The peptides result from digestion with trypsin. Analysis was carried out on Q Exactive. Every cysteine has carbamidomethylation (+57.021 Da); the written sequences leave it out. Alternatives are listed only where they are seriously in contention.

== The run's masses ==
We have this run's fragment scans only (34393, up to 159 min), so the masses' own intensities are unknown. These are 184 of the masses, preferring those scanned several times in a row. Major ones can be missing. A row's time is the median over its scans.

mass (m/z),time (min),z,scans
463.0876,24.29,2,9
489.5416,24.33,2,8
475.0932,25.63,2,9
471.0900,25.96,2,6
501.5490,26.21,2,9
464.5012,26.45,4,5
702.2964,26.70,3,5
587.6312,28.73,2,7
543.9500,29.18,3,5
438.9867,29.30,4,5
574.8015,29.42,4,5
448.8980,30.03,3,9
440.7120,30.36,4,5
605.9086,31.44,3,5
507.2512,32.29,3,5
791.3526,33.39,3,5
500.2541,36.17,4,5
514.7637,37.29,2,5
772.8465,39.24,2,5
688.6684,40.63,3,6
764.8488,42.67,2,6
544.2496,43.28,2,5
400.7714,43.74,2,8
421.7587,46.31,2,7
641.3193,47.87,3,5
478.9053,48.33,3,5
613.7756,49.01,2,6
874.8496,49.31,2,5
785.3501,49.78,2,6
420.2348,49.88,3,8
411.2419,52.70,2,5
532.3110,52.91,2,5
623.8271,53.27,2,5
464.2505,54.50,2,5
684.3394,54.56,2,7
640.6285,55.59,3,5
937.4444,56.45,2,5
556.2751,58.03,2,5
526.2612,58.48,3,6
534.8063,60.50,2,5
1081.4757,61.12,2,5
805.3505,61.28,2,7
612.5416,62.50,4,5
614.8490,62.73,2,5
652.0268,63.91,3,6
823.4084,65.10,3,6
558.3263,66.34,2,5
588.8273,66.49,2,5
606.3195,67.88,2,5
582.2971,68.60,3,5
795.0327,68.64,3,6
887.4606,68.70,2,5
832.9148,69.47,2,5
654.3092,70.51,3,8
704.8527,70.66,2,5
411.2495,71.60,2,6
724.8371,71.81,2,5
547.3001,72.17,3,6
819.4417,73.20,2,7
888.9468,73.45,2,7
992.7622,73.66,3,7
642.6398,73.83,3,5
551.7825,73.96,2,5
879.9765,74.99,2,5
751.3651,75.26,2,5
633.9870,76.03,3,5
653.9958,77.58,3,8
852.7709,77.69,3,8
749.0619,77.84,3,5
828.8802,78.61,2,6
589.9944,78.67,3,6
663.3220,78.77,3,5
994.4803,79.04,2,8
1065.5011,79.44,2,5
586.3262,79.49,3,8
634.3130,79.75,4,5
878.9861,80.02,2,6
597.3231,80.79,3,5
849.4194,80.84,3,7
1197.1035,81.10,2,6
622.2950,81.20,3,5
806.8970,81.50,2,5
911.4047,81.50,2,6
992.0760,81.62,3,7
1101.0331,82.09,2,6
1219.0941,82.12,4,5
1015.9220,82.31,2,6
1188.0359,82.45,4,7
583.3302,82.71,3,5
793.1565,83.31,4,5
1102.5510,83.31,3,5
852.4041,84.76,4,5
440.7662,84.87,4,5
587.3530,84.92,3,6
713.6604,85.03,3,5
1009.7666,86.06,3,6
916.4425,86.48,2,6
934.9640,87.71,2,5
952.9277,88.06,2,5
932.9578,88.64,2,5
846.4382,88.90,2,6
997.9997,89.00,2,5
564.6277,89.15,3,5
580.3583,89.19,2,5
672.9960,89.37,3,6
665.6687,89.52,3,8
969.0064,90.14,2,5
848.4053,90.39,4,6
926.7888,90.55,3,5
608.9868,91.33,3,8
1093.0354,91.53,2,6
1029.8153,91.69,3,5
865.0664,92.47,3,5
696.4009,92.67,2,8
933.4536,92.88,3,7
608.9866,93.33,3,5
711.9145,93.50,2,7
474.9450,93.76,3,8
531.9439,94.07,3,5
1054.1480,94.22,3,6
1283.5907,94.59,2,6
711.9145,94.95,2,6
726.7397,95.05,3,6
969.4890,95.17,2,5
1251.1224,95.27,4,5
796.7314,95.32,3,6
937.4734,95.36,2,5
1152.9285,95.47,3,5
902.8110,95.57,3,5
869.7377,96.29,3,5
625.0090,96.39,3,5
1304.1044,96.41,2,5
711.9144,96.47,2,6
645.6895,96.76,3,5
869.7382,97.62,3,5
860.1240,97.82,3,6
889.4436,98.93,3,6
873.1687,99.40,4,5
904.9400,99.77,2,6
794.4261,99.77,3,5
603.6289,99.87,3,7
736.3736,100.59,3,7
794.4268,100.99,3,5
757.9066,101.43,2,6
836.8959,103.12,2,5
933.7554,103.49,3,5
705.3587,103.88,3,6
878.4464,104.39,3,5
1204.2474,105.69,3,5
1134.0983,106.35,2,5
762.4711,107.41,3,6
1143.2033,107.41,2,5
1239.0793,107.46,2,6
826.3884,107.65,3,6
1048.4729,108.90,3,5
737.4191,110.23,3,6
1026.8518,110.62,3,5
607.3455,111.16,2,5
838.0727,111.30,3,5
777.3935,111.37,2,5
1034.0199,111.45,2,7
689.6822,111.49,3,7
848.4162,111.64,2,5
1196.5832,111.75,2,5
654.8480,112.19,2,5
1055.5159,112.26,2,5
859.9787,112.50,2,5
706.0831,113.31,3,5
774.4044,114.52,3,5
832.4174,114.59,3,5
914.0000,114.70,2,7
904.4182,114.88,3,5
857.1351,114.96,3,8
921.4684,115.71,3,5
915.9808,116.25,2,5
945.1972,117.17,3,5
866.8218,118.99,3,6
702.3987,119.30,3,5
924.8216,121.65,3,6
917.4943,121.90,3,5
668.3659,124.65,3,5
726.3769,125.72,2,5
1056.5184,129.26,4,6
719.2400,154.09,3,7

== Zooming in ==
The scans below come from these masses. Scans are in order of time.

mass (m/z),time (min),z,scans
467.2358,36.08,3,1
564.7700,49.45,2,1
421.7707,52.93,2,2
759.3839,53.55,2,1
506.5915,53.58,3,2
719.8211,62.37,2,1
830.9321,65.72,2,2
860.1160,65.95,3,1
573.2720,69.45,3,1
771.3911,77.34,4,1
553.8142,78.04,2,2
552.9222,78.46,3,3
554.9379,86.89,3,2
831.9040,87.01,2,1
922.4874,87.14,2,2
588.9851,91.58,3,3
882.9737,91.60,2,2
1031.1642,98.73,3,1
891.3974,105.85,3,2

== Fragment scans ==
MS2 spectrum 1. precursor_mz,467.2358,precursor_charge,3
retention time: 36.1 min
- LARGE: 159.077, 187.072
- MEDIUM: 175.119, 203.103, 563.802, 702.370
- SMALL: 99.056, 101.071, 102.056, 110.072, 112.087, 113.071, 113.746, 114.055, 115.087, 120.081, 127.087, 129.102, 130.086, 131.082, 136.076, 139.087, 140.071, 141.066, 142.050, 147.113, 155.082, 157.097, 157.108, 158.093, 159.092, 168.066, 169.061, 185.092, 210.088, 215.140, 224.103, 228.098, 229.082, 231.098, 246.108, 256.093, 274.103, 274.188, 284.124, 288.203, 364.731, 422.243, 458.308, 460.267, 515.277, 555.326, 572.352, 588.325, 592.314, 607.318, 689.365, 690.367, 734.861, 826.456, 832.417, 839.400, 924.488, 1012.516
Possible identities:
1) DASPGEDRNGLIR, probability 0.99
Fragment assignments:
mz,ion
159.077,a2
187.072,b2
175.119,y1
563.802,y10(2+)
515.277,y9(2+)
157.097,int SP-CO
185.092,int SP
274.103,b3
155.082,int PG
572.352,y5
288.203,y2
422.243,y7(2+)
256.093,b3-H2O
607.318,y11(2+)
102.056,immonium E
1012.516,y9-NH3
127.087,int PG-CO
112.087,immonium R-NH3
246.108,a3
458.308,y4
158.093,y1-NH3
555.326,y5-NH3
826.456,y7-NH3
157.108,y1-H2O
364.731,y6(2+)
284.124,int PGE
169.061,b2-H2O

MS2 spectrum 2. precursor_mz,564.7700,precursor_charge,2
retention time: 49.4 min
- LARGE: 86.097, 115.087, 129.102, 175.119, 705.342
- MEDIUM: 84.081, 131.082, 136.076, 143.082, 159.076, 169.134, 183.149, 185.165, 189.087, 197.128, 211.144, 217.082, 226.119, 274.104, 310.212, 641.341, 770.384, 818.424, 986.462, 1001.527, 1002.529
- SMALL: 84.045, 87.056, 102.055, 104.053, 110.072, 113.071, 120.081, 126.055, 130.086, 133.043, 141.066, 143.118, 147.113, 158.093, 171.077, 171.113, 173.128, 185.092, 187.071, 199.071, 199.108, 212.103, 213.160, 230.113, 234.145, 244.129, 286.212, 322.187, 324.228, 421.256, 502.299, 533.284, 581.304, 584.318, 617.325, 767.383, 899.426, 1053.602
Possible identities:
1) AASEEGYVFR, probability 0.99
Fragment assignments:
mz,ion
115.087,a2
175.119,y1
641.341,y5
143.082,b2
770.384,y6
136.076,immonium Y
986.462,y8
899.426,y7
84.045,immonium E-H2O
212.103,b3-H2O
421.256,y3
120.081,immonium F
322.187,y2
102.055,immonium E
584.318,y4
158.093,y1-NH3
230.113,b3

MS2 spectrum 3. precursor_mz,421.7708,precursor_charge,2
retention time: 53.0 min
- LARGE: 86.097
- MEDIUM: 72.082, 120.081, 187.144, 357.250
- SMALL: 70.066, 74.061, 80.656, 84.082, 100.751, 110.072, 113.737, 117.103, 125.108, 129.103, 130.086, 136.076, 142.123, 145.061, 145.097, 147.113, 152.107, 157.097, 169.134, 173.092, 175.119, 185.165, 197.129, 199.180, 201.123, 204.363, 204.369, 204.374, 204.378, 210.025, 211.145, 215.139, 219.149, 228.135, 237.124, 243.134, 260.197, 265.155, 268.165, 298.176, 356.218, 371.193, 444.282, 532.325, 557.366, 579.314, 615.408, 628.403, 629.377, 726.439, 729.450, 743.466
Possible identities:
1) LTALSPLK, probability 0.99
Fragment assignments:
mz,ion
86.097,immonium L/I
187.144,a2
357.250,y3
129.103,y1-H2O
628.403,y6
147.113,y1
70.066,immonium P
444.282,y4
197.129,b2-H2O
729.450,y7
260.197,y2
215.139,b2
130.086,y1-NH3
74.061,immonium T
84.082,immonium K-NH3
557.366,y5
211.145,int PL
268.165,b3-H2O
298.176,int LSP
145.097,int TA-CO
201.123,int LS
173.092,int TA

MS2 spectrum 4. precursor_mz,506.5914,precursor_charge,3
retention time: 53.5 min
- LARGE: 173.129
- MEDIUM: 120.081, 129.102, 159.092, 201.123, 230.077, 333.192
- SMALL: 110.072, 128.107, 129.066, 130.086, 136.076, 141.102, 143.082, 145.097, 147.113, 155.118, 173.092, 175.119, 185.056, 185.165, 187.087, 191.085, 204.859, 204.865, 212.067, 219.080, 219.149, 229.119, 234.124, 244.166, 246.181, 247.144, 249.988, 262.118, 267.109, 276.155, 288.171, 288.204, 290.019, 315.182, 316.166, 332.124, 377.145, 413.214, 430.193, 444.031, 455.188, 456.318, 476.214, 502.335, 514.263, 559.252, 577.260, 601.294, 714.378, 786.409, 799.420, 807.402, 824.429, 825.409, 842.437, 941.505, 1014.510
Possible identities:
1) TVDNFVQLSTHEK, probability 0.99
Fragment assignments:
mz,ion
173.129,a2
230.077,int DN
120.081,immonium F
201.123,b2
129.102,y1-H2O
147.113,y1
377.145,int DNF
714.378,y6
601.294,y5
842.437,y7
110.072,immonium H
941.505,y8
825.409,y7-NH3
413.214,y3
130.086,y1-NH3
824.429,y7-H2O
577.260,b5
514.263,y4
267.109,int HE
219.149,int FV-CO
430.193,b4
559.252,b5-H2O
247.144,int FV
476.214,int VDNF
276.155,y2
455.188,int STHE
262.118,int NF
234.124,int NF-CO

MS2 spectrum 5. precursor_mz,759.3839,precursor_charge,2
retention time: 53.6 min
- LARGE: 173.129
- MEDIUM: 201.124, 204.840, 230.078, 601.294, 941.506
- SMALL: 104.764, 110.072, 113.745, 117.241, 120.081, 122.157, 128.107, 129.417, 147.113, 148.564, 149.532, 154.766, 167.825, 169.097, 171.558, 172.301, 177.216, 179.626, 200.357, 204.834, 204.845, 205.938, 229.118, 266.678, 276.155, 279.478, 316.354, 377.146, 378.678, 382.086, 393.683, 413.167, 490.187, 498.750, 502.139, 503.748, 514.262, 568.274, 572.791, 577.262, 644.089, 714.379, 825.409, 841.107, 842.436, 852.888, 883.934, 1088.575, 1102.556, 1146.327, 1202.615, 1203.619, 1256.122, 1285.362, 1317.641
The same neutral mass as scan 4, in a different charge state and at about the same time. Shared peaks include that scan's b5, y1, y2, y4, y5, y6, y7 and y8.
Possible identities:
1) TVDNFVQLSTHEK, probability 0.99
Fragment assignments:
mz,ion
173.129,a2
201.124,b2
941.506,y8
601.294,y5
230.078,int DN
1317.641,y11
714.379,y6
377.146,int DNF
842.436,y7
577.262,b5
1088.575,y9
514.262,y4
147.113,y1
825.409,y7-NH3
413.167,b4-NH3
110.072,immonium H
120.081,immonium F
276.155,y2
1203.619,y10 isotope
1202.615,y10

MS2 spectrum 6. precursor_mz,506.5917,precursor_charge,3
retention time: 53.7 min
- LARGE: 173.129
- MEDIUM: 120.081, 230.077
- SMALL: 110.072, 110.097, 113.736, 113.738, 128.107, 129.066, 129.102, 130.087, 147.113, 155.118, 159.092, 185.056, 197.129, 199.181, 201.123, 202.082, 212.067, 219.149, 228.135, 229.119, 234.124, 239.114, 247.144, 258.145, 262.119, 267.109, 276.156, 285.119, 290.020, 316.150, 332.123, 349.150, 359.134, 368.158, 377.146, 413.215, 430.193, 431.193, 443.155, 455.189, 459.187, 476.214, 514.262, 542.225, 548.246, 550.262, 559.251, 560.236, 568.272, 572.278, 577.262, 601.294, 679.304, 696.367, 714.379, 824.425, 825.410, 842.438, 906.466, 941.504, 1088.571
The same neutral mass as scan 5, in a different charge state and at about the same time. Recurring here: scan 5's y1, y2, y4, y5, y6, y7, y8 and y9.
Possible identities:
1) TVDNFVQLSTHEK, probability 0.99
Fragment assignments:
mz,ion
173.129,a2
230.077,int DN
120.081,immonium F
201.123,b2
601.294,y5
825.410,y7-NH3
714.379,y6
377.146,int DNF
842.438,y7
941.504,y8
129.102,y1-H2O
413.215,y3
110.072,immonium H
577.262,b5
514.262,y4
219.149,int FV-CO
824.425,y7-H2O
267.109,int HE
147.113,y1
228.135,int VQ
202.082,int DN-CO
130.087,y1-NH3
234.124,int NF-CO
258.145,y2-H2O
476.214,int VDNF
430.193,b4
262.119,int NF
276.156,y2
316.150,b3
1088.571,y9
247.144,int FV
239.114,int TH
455.189,int STHE
560.236,b5-NH3
559.251,b5-H2O
696.367,y6-H2O
368.158,int THE

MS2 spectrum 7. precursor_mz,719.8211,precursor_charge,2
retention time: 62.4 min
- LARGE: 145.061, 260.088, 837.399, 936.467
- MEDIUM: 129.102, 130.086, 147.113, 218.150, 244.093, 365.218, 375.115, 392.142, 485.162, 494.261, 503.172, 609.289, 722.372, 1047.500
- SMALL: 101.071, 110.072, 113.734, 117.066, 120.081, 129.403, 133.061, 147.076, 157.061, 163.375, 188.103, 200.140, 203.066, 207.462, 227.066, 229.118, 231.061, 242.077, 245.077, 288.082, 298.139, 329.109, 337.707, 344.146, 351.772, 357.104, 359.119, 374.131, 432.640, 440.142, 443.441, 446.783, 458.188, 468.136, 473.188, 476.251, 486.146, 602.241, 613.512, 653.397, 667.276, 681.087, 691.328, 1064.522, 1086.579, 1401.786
Possible identities:
1) SGDDQVDLDEFAK, probability 0.99
Fragment assignments:
mz,ion
837.399,y7
936.467,y8
260.088,b3
145.061,b2
218.150,y2
365.218,y3
147.113,y1
494.261,y4
722.372,y6
609.289,y5
129.102,y1-H2O
375.115,b4
392.142,int DEF
130.086,y1-NH3
244.093,int DQ
1047.500,y9-NH3
503.172,b5
485.162,b5-H2O
357.104,b4-H2O
120.081,immonium F
101.071,immonium Q
117.066,a2
476.251,y4-H2O
245.077,int DE
231.061,int DD
288.082,int GDD
359.119,int DDQ
473.188,int DLDE
242.077,b3-H2O
602.241,b6
203.066,int DD-CO
344.146,int DLD
200.140,y2-H2O
1064.522,y9
486.146,b5-NH3
458.188,int DDQV
227.066,int DE-H2O
229.118,int DL

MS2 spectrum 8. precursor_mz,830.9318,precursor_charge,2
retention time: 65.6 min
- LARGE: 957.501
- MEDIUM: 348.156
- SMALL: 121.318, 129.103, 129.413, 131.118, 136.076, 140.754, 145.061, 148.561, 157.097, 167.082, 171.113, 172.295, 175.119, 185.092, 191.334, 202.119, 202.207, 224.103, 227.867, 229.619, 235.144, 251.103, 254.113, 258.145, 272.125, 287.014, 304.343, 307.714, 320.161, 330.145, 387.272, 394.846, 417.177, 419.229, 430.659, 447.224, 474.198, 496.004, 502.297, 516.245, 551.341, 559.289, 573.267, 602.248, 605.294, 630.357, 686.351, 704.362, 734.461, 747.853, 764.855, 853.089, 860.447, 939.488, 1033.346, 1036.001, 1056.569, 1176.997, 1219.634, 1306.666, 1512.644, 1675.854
Possible identities:
1) LGSPSYVPTEQDVLR, probability 0.99
Fragment assignments:
mz,ion
957.501,y8
348.156,int PSY
1056.569,y9
330.145,int PSY-H2O
136.076,immonium Y
185.092,int SP
447.224,int PSYV
1219.634,y10
167.082,int SP-H2O
387.272,y3
175.119,y1
1306.666,y11
171.113,b2
630.357,y5
157.097,int SP-CO
686.351,b7-H2O
939.488,y8-H2O
860.447,y7
605.294,b6
704.362,b7
254.113,int SPS-H2O
502.297,y4
258.145,b3
251.103,int SY
145.061,int GS
272.125,int SPS

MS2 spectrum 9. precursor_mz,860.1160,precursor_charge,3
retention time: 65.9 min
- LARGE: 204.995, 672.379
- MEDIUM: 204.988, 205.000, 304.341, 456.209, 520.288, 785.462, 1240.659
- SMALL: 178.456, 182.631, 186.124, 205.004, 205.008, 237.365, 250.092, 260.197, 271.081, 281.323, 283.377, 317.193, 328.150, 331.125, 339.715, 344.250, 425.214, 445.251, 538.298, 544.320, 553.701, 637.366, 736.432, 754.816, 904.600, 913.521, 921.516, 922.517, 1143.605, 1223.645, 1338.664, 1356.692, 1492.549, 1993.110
Possible identities:
1) SLHSIVVNASSQDPTEQLGAVQAAR, probability 0.99
Fragment assignments:
mz,ion
672.379,y7
1240.659,y12
785.462,y8
456.209,int PTEQ
520.288,b5-H2O
637.366,b6
913.521,y9
1338.664,b13
538.298,b5
445.251,y4
425.214,b4
1223.645,b12
331.125,int SQD
736.432,b7
544.320,y5
328.150,int PTE
317.193,y3
1143.605,y11
921.516,b9

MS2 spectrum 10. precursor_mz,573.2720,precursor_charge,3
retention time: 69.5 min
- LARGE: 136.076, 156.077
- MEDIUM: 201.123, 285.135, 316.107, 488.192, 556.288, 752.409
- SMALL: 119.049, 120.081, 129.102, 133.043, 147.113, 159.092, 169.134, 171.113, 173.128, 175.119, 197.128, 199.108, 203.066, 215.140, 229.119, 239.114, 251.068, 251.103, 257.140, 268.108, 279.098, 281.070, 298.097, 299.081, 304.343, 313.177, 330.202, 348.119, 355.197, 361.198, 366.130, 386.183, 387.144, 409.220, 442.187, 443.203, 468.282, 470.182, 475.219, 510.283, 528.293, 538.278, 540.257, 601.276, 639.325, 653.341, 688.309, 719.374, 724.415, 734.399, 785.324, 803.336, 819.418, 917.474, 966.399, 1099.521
Possible identities:
1) FHTGLPVYDSITACH, probability 0.99
Fragment assignments:
mz,ion
136.076,immonium Y
156.077,y1
556.288,b5
316.107,y2
488.192,y4
285.135,b2
752.409,b7
201.123,int SI
173.128,int SI-CO
279.098,int YD
298.097,y2-H2O
133.043,immonium C(cam)
387.144,y3
538.278,b5-H2O
169.134,int PV-CO
120.081,immonium F
688.309,y6
528.293,a5
197.128,int PV
601.276,y5
734.399,b7-H2O
724.415,a7
803.336,y7
475.219,int PVYD
653.341,b6
366.130,int YDS
251.103,int YD-CO
443.203,b4
171.113,int GL
966.399,y8
348.119,int YDS-H2O
203.066,int DS
409.220,int HTGL
215.140,int IT
257.140,a2
239.114,int HT
386.183,b3
470.182,y4-H2O
785.324,y7-H2O
1099.521,b10-H2O

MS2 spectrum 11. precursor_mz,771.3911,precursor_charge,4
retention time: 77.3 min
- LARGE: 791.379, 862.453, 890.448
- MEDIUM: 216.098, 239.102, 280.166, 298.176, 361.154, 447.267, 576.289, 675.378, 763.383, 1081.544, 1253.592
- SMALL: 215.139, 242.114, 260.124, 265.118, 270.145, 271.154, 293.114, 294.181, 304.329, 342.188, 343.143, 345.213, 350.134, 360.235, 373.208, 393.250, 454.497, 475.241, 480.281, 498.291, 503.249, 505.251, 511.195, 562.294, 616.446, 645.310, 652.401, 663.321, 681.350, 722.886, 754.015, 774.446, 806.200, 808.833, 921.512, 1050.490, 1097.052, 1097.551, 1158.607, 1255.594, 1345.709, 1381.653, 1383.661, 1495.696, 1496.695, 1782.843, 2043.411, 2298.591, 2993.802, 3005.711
Possible identities:
1) RNAYASQVPLSISSLNQGDCFVLDSGRK, probability 0.99
Fragment assignments:
mz,ion
791.379,b7
890.448,b8
862.453,a8
447.267,y4
280.166,int PLS-H2O
298.176,int PLS
576.289,b5
675.378,y6
1253.592,y11
763.383,a7
216.098,int SQ
1081.544,y9
505.251,b4
645.310,b6-H2O
774.446,y7
562.294,y5
1496.695,y13 isotope
1495.696,y13
342.188,b3
360.235,y3
921.512,y8
498.291,int PLSIS
1381.653,y12
1782.843,y16
1097.052,y20(2+)
271.154,b2
663.321,b6

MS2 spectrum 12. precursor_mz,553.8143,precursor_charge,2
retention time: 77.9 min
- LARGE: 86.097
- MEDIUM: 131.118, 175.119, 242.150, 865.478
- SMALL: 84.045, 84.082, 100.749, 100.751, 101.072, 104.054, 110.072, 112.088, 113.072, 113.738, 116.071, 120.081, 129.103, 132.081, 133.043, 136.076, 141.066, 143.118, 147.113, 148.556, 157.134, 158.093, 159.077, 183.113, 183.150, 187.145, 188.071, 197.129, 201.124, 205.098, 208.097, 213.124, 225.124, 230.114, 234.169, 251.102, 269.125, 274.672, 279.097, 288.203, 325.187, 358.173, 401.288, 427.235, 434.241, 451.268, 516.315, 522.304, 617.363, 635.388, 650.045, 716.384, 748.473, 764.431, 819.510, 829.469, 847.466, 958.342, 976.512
Possible identities:
1) LQTELSFLR, probability 0.99
Fragment assignments:
mz,ion
86.097,immonium L/I
865.478,y7
242.150,b2
175.119,y1
120.081,immonium F
101.072,immonium Q
225.124,b2-NH3
764.431,y6
635.388,y5
84.045,immonium E-H2O
522.304,y4
288.203,y2
201.124,int LS
976.512,y8-NH3
158.093,y1-NH3
230.114,int QT
325.187,b3-H2O
183.113,int LS-H2O
112.088,immonium R-NH3
847.466,y7-H2O

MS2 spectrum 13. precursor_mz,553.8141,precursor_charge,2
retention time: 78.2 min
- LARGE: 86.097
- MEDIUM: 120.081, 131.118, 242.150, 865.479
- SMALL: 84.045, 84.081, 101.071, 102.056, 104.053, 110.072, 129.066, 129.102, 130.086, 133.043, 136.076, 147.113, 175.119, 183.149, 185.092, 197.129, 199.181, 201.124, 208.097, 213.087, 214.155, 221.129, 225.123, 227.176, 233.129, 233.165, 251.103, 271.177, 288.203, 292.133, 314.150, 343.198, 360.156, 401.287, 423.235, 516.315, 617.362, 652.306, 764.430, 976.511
Same precursor as scan 12 and at about the same time. The peaks in common include scan 12's b2, y1, y2, y6 and y7.
Possible identities:
1) LQTELSFLR, probability 0.90
Fragment assignments:
mz,ion
86.097,immonium L/I
865.479,y7
120.081,immonium F
242.150,b2
175.119,y1
225.123,b2-NH3
764.430,y6
84.045,immonium E-H2O
101.071,immonium Q
976.511,y8-NH3
102.056,immonium E
343.198,b3
201.124,int LS
214.155,a2
288.203,y2
271.177,y2-NH3

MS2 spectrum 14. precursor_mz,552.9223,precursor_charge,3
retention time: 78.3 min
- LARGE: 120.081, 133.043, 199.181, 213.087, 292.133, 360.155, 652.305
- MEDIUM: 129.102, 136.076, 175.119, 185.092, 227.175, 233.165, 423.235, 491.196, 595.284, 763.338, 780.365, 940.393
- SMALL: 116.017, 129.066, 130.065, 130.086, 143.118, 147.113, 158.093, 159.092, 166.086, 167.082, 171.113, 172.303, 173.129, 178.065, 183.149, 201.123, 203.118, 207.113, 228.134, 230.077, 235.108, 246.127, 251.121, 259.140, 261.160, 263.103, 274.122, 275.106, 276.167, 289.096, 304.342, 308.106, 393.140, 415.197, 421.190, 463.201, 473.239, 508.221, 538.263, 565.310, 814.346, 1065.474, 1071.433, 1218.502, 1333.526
Possible identities:
1) IIPDFMCQGGDFTR, probability 0.99
Fragment assignments:
mz,ion
199.181,a2
120.081,immonium F
213.087,int PD
652.305,y6
360.155,int PDF
133.043,immonium C(cam)
423.235,y3
175.119,y1
491.196,int PDFM
940.393,y8
595.284,y5
227.175,b2
185.092,int PD-CO
763.338,y7-NH3
780.365,y7
276.167,y2
1218.502,y10
1071.433,y9
538.263,y4
235.108,int DF-CO
289.096,int CQ
1333.526,y11
259.140,y2-NH3
203.118,y3-H2O(2+)
473.239,int IPDF
263.103,int DF
230.077,int GGD
158.093,y1-NH3

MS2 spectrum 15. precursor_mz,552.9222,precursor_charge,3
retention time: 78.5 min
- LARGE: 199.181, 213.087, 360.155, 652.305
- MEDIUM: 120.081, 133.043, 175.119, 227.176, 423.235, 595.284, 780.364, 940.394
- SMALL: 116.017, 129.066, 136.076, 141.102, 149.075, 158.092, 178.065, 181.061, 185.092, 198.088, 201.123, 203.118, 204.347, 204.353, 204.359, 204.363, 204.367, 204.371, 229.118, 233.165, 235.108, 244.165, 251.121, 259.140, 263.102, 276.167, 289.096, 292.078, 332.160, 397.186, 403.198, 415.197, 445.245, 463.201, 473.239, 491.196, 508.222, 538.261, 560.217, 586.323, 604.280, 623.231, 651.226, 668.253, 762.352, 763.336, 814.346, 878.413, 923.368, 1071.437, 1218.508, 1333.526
Same precursor as scan 14 and at about the same time. Shared peaks include scan 14's y4, y5, y6, y7, y8, y9, y10 and y11.
Possible identities:
1) IIPDFMCQGGDFTR, probability 0.99
Fragment assignments:
mz,ion
199.181,a2
213.087,int PD
360.155,int PDF
652.305,y6
423.235,y3
133.043,immonium C(cam)
120.081,immonium F
940.394,y8
227.176,b2
175.119,y1
595.284,y5
780.364,y7
185.092,int PD-CO
491.196,int PDFM
763.336,y7-NH3
276.167,y2
1071.437,y9
1218.508,y10
235.108,int DF-CO
259.140,y2-NH3
1333.526,y11
538.261,y4
762.352,y7-H2O
263.102,int DF
651.226,int PDFMC
289.096,int CQ
203.118,y3-H2O(2+)
158.092,y1-NH3
473.239,int IPDF
923.368,y8-NH3
586.323,b5
292.078,int MC

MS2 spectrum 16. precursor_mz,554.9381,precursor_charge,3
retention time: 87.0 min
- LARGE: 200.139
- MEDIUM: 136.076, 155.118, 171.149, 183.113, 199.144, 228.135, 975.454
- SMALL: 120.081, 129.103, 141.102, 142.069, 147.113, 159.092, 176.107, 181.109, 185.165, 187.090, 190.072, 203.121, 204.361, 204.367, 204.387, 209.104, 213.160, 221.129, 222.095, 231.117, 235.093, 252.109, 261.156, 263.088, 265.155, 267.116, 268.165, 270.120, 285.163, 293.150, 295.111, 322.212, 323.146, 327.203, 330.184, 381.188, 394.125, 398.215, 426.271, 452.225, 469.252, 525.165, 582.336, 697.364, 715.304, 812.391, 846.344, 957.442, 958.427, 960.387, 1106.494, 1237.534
Possible identities:
1) NIVVMMYDDIAHNK, probability 0.99
Fragment assignments:
mz,ion
200.139,a2
171.149,int VV-CO
199.144,int VV
228.135,b2
975.454,y8
136.076,immonium Y
398.215,y3
203.121,int VM-CO
1106.494,y9
469.252,y4
235.093,int MM-CO
231.117,int VM
812.391,y7
1237.534,y10
261.156,y2
330.184,int VVM
327.203,b3
582.336,y5
697.364,y6
263.088,int MM
185.165,int IV-CO
267.116,int MY-CO
252.109,int HN
129.103,y1-H2O
381.188,y3-NH3
394.125,int YDD
295.111,int MY
147.113,y1
452.225,y4-NH3
426.271,b4
213.160,int IV
209.104,int AH
525.165,int MYDD
958.427,y8-NH3
323.146,int AHN
181.109,int AH-CO
957.442,y8-H2O

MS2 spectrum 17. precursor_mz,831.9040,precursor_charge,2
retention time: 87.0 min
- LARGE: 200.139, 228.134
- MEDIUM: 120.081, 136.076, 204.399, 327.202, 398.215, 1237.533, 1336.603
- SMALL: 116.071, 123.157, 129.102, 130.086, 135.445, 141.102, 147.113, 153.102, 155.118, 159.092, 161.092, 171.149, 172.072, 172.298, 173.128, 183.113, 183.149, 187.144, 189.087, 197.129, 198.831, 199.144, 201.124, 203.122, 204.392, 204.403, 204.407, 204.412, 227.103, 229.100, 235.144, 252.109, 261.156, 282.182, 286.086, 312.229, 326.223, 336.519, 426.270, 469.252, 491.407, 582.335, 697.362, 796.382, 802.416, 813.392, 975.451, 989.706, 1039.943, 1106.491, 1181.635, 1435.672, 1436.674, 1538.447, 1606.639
Same neutral mass as scan 16, at another charge and at about the same time. Shared peaks include scan 16's y2, y3, y4, y5, y6, y8, y9 and y10.
Possible identities:
1) NIVVMMYDDIAHNK, probability 0.99
Fragment assignments:
mz,ion
200.139,a2
228.134,b2
327.202,b3
1237.533,y10
1336.603,y11
398.215,y3
136.076,immonium Y
261.156,y2
1106.491,y9
469.252,y4
426.270,b4
975.451,y8
147.113,y1
129.102,y1-H2O
1436.674,y12 isotope
252.109,int HN
171.149,int VV-CO
199.144,int VV
1435.672,y12
130.086,y1-NH3
697.362,y6
582.335,y5
312.229,int IVV

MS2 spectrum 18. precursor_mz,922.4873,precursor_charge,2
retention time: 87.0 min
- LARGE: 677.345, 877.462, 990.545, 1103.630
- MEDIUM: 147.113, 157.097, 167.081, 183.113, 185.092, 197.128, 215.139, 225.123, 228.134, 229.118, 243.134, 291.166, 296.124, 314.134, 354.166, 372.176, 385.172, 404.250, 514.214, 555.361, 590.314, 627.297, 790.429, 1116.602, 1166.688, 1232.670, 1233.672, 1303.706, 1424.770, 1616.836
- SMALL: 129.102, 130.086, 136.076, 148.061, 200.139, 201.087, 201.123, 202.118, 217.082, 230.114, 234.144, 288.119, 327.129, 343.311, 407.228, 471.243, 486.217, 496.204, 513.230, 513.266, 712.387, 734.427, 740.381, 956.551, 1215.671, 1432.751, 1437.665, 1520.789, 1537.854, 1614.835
Possible identities:
1) AGVPSEAELLSLSGELGSK, probability 0.99
Fragment assignments:
mz,ion
877.462,y9
990.545,y10
677.345,y7
1103.630,y11
385.172,int PSEA
185.092,int PS
215.139,int EL-CO
314.134,int PSE
243.134,int EL
514.214,int PSEAE
296.124,int PSE-H2O
627.297,int PSEAEL
590.314,y6
1233.672,y12 isotope
404.250,y4
790.429,y8
1303.706,y13
1232.670,y12
228.134,b3
197.128,int VP
147.113,y1
225.123,int EL-H2O
183.113,int LS-H2O
291.166,y3
167.081,int PS-H2O
157.097,int GV
1616.836,y16
288.119,int SEA
129.102,y1-H2O
201.087,int EA
201.123,int LS
217.082,int SE
234.144,y2
130.086,y1-NH3
200.139,a3
1432.751,y14

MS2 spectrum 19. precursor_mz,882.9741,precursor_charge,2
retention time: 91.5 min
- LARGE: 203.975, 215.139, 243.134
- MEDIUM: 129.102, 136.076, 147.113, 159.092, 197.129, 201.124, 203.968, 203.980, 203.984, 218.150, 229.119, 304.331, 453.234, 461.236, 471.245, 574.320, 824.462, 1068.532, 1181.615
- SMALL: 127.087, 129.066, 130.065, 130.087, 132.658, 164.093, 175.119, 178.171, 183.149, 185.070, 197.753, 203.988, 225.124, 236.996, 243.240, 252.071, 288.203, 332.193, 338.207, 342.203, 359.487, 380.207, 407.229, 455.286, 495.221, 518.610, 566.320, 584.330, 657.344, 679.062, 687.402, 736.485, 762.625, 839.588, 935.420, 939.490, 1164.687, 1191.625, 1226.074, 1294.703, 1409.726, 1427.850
Possible identities:
1) EILDLLEDHLIENAK, probability 0.99
Fragment assignments:
mz,ion
215.139,a2
243.134,b2
129.102,y1-H2O
147.113,y1
453.234,b4-H2O
471.245,b4
461.236,y4
1068.532,y9
1181.615,y10
229.119,int LD
824.462,y7
201.124,y2-NH3
574.320,y5
218.150,y2
342.203,int ILD
130.087,y1-NH3
584.330,b5
939.490,y8
338.207,b3-H2O
1409.726,y12
332.193,y3
495.221,int LEDH
566.320,b5-H2O
687.402,y6
1294.703,y11
225.124,b2-H2O
1191.625,b10
455.286,int ILDL

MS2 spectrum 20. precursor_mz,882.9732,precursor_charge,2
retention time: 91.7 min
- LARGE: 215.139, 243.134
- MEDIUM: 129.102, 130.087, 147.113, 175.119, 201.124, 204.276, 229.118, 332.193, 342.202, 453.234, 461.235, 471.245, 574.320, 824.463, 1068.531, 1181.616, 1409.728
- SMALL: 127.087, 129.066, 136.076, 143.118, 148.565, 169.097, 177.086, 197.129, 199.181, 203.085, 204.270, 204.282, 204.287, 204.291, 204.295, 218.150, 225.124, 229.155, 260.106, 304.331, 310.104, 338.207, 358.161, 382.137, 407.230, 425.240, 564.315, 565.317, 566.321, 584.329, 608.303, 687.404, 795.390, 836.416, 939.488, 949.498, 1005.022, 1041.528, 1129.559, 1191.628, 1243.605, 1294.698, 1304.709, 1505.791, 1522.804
The same precursor as scan 19 and at about the same time. The peaks in common include scan 19's y5, y6, y7, y8, y9, y10, y11 and y12.
Possible identities:
1) EILDLLEDHLIENAK, probability 0.99
Fragment assignments:
mz,ion
215.139,a2
243.134,b2
471.245,b4
1068.531,y9
229.118,int LD
147.113,y1
461.235,y4
453.234,b4-H2O
1181.616,y10
332.193,y3
1409.728,y12
129.102,y1-H2O
342.202,int ILD
824.463,y7
201.124,y2-NH3
574.320,y5
130.087,y1-NH3
1294.698,y11
218.150,y2
584.329,b5
338.207,b3-H2O
939.488,y8
225.124,b2-H2O
1191.628,b10
687.404,y6
358.161,int LED
1522.804,y13
1304.709,b11
566.321,b5-H2O
382.137,int EDH
1505.791,y13-NH3

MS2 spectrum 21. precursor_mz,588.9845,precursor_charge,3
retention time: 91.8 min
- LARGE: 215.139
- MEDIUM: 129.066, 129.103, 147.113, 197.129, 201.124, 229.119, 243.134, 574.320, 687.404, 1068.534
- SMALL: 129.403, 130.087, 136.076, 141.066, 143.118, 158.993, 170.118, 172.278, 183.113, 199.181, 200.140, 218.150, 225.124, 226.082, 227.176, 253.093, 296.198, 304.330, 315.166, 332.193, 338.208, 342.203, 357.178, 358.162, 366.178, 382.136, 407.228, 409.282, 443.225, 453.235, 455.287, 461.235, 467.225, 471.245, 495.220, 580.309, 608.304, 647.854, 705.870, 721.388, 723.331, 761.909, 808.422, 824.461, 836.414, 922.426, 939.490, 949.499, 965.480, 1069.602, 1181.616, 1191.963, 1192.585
Same neutral mass as scan 20, in a different charge state and at about the same time. Recurring here: scan 20's y3, y4, y5, y6, y7, y8, y9 and y10.
Possible identities:
1) EILDLLEDHLIENAK, probability 0.99
Fragment assignments:
mz,ion
215.139,a2
229.119,int LD
201.124,y2-NH3
129.103,y1-H2O
574.320,y5
243.134,b2
147.113,y1
1068.534,y9
687.404,y6
342.203,int ILD
461.235,y4
218.150,y2
939.490,y8
130.087,y1-NH3
199.181,int IL-CO
332.193,y3
824.461,y7
453.235,b4-H2O
227.176,int IL
495.220,int LEDH
253.093,int DH
225.124,b2-H2O
443.225,y4-H2O
382.136,int EDH
338.208,b3-H2O
1181.616,y10
366.178,int DHL
315.166,y3-NH3
471.245,b4
647.854,y11(2+)
358.162,int LED
761.909,y13(2+)
455.287,int ILDL
200.140,y2-H2O
357.178,int IEN

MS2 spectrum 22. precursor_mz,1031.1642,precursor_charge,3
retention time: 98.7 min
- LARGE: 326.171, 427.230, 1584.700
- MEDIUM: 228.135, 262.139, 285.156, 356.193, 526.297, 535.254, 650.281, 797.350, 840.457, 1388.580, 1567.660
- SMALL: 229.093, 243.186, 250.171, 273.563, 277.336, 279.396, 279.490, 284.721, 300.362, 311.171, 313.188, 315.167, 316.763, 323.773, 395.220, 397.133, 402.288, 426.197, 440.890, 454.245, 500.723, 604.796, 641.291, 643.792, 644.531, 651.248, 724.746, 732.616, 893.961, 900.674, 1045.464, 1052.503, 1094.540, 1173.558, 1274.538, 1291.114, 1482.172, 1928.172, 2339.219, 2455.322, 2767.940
Possible identities:
1) NIQAVSNILDNPVEPVNNDTFFDCLDK, probability 0.99
Fragment assignments:
mz,ion
1584.700,y13
326.171,int PVE
427.230,b4
797.350,y6
535.254,y4
526.297,b5
840.457,b8
228.135,b2
356.193,b3
1388.580,y11
262.139,y2
1567.660,y13-NH3
650.281,y5
315.167,int SNI
1045.464,y8
1274.538,y10
311.171,int NPV
229.093,int NN
426.197,int DNPV
313.188,int IQA
641.291,int PVNNDT

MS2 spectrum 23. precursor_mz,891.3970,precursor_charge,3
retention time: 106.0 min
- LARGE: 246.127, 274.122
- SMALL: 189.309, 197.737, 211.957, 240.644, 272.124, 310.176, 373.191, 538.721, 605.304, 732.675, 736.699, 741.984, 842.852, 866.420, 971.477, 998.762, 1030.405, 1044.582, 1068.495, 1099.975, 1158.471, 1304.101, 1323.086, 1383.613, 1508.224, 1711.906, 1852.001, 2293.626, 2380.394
Possible identities:
1) CLVGDAESAEGSIWEAMNFASHYK, probability 0.90
Fragment assignments:
mz,ion
246.127,a2
274.122,b2
1068.495,y9
272.124,int VGD
373.191,b3
310.176,y2
605.304,y5
1383.613,y11
1158.471,b12-H2O
866.420,y7

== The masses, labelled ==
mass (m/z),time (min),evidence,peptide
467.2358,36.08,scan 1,DASPGEDRNGLIR
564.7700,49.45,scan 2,AASEEGYVFR
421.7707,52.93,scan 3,LTALSPLK
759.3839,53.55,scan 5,TVDNFVQLSTHEK
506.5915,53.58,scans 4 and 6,TVDNFVQLSTHEK
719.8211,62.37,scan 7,SGDDQVDLDEFAK
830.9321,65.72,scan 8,LGSPSYVPTEQDVLR
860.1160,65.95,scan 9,SLHSIVVNASSQDPTEQLGAVQAAR
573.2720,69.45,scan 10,FHTGLPVYDSITACH
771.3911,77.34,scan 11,RNAYASQVPLSISSLNQGDCFVLDSGRK
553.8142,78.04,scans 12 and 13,LQTELSFLR
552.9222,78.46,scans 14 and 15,IIPDFMCQGGDFTR
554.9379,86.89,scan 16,NIVVMMYDDIAHNK
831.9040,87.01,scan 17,NIVVMMYDDIAHNK
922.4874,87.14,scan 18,AGVPSEAELLSLSGELGSK
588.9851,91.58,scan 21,EILDLLEDHLIENAK
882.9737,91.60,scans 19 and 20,EILDLLEDHLIENAK
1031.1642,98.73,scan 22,NIQAVSNILDNPVEPVNNDTFFDCLDK
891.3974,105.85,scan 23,CLVGDAESAEGSIWEAMNFASHYK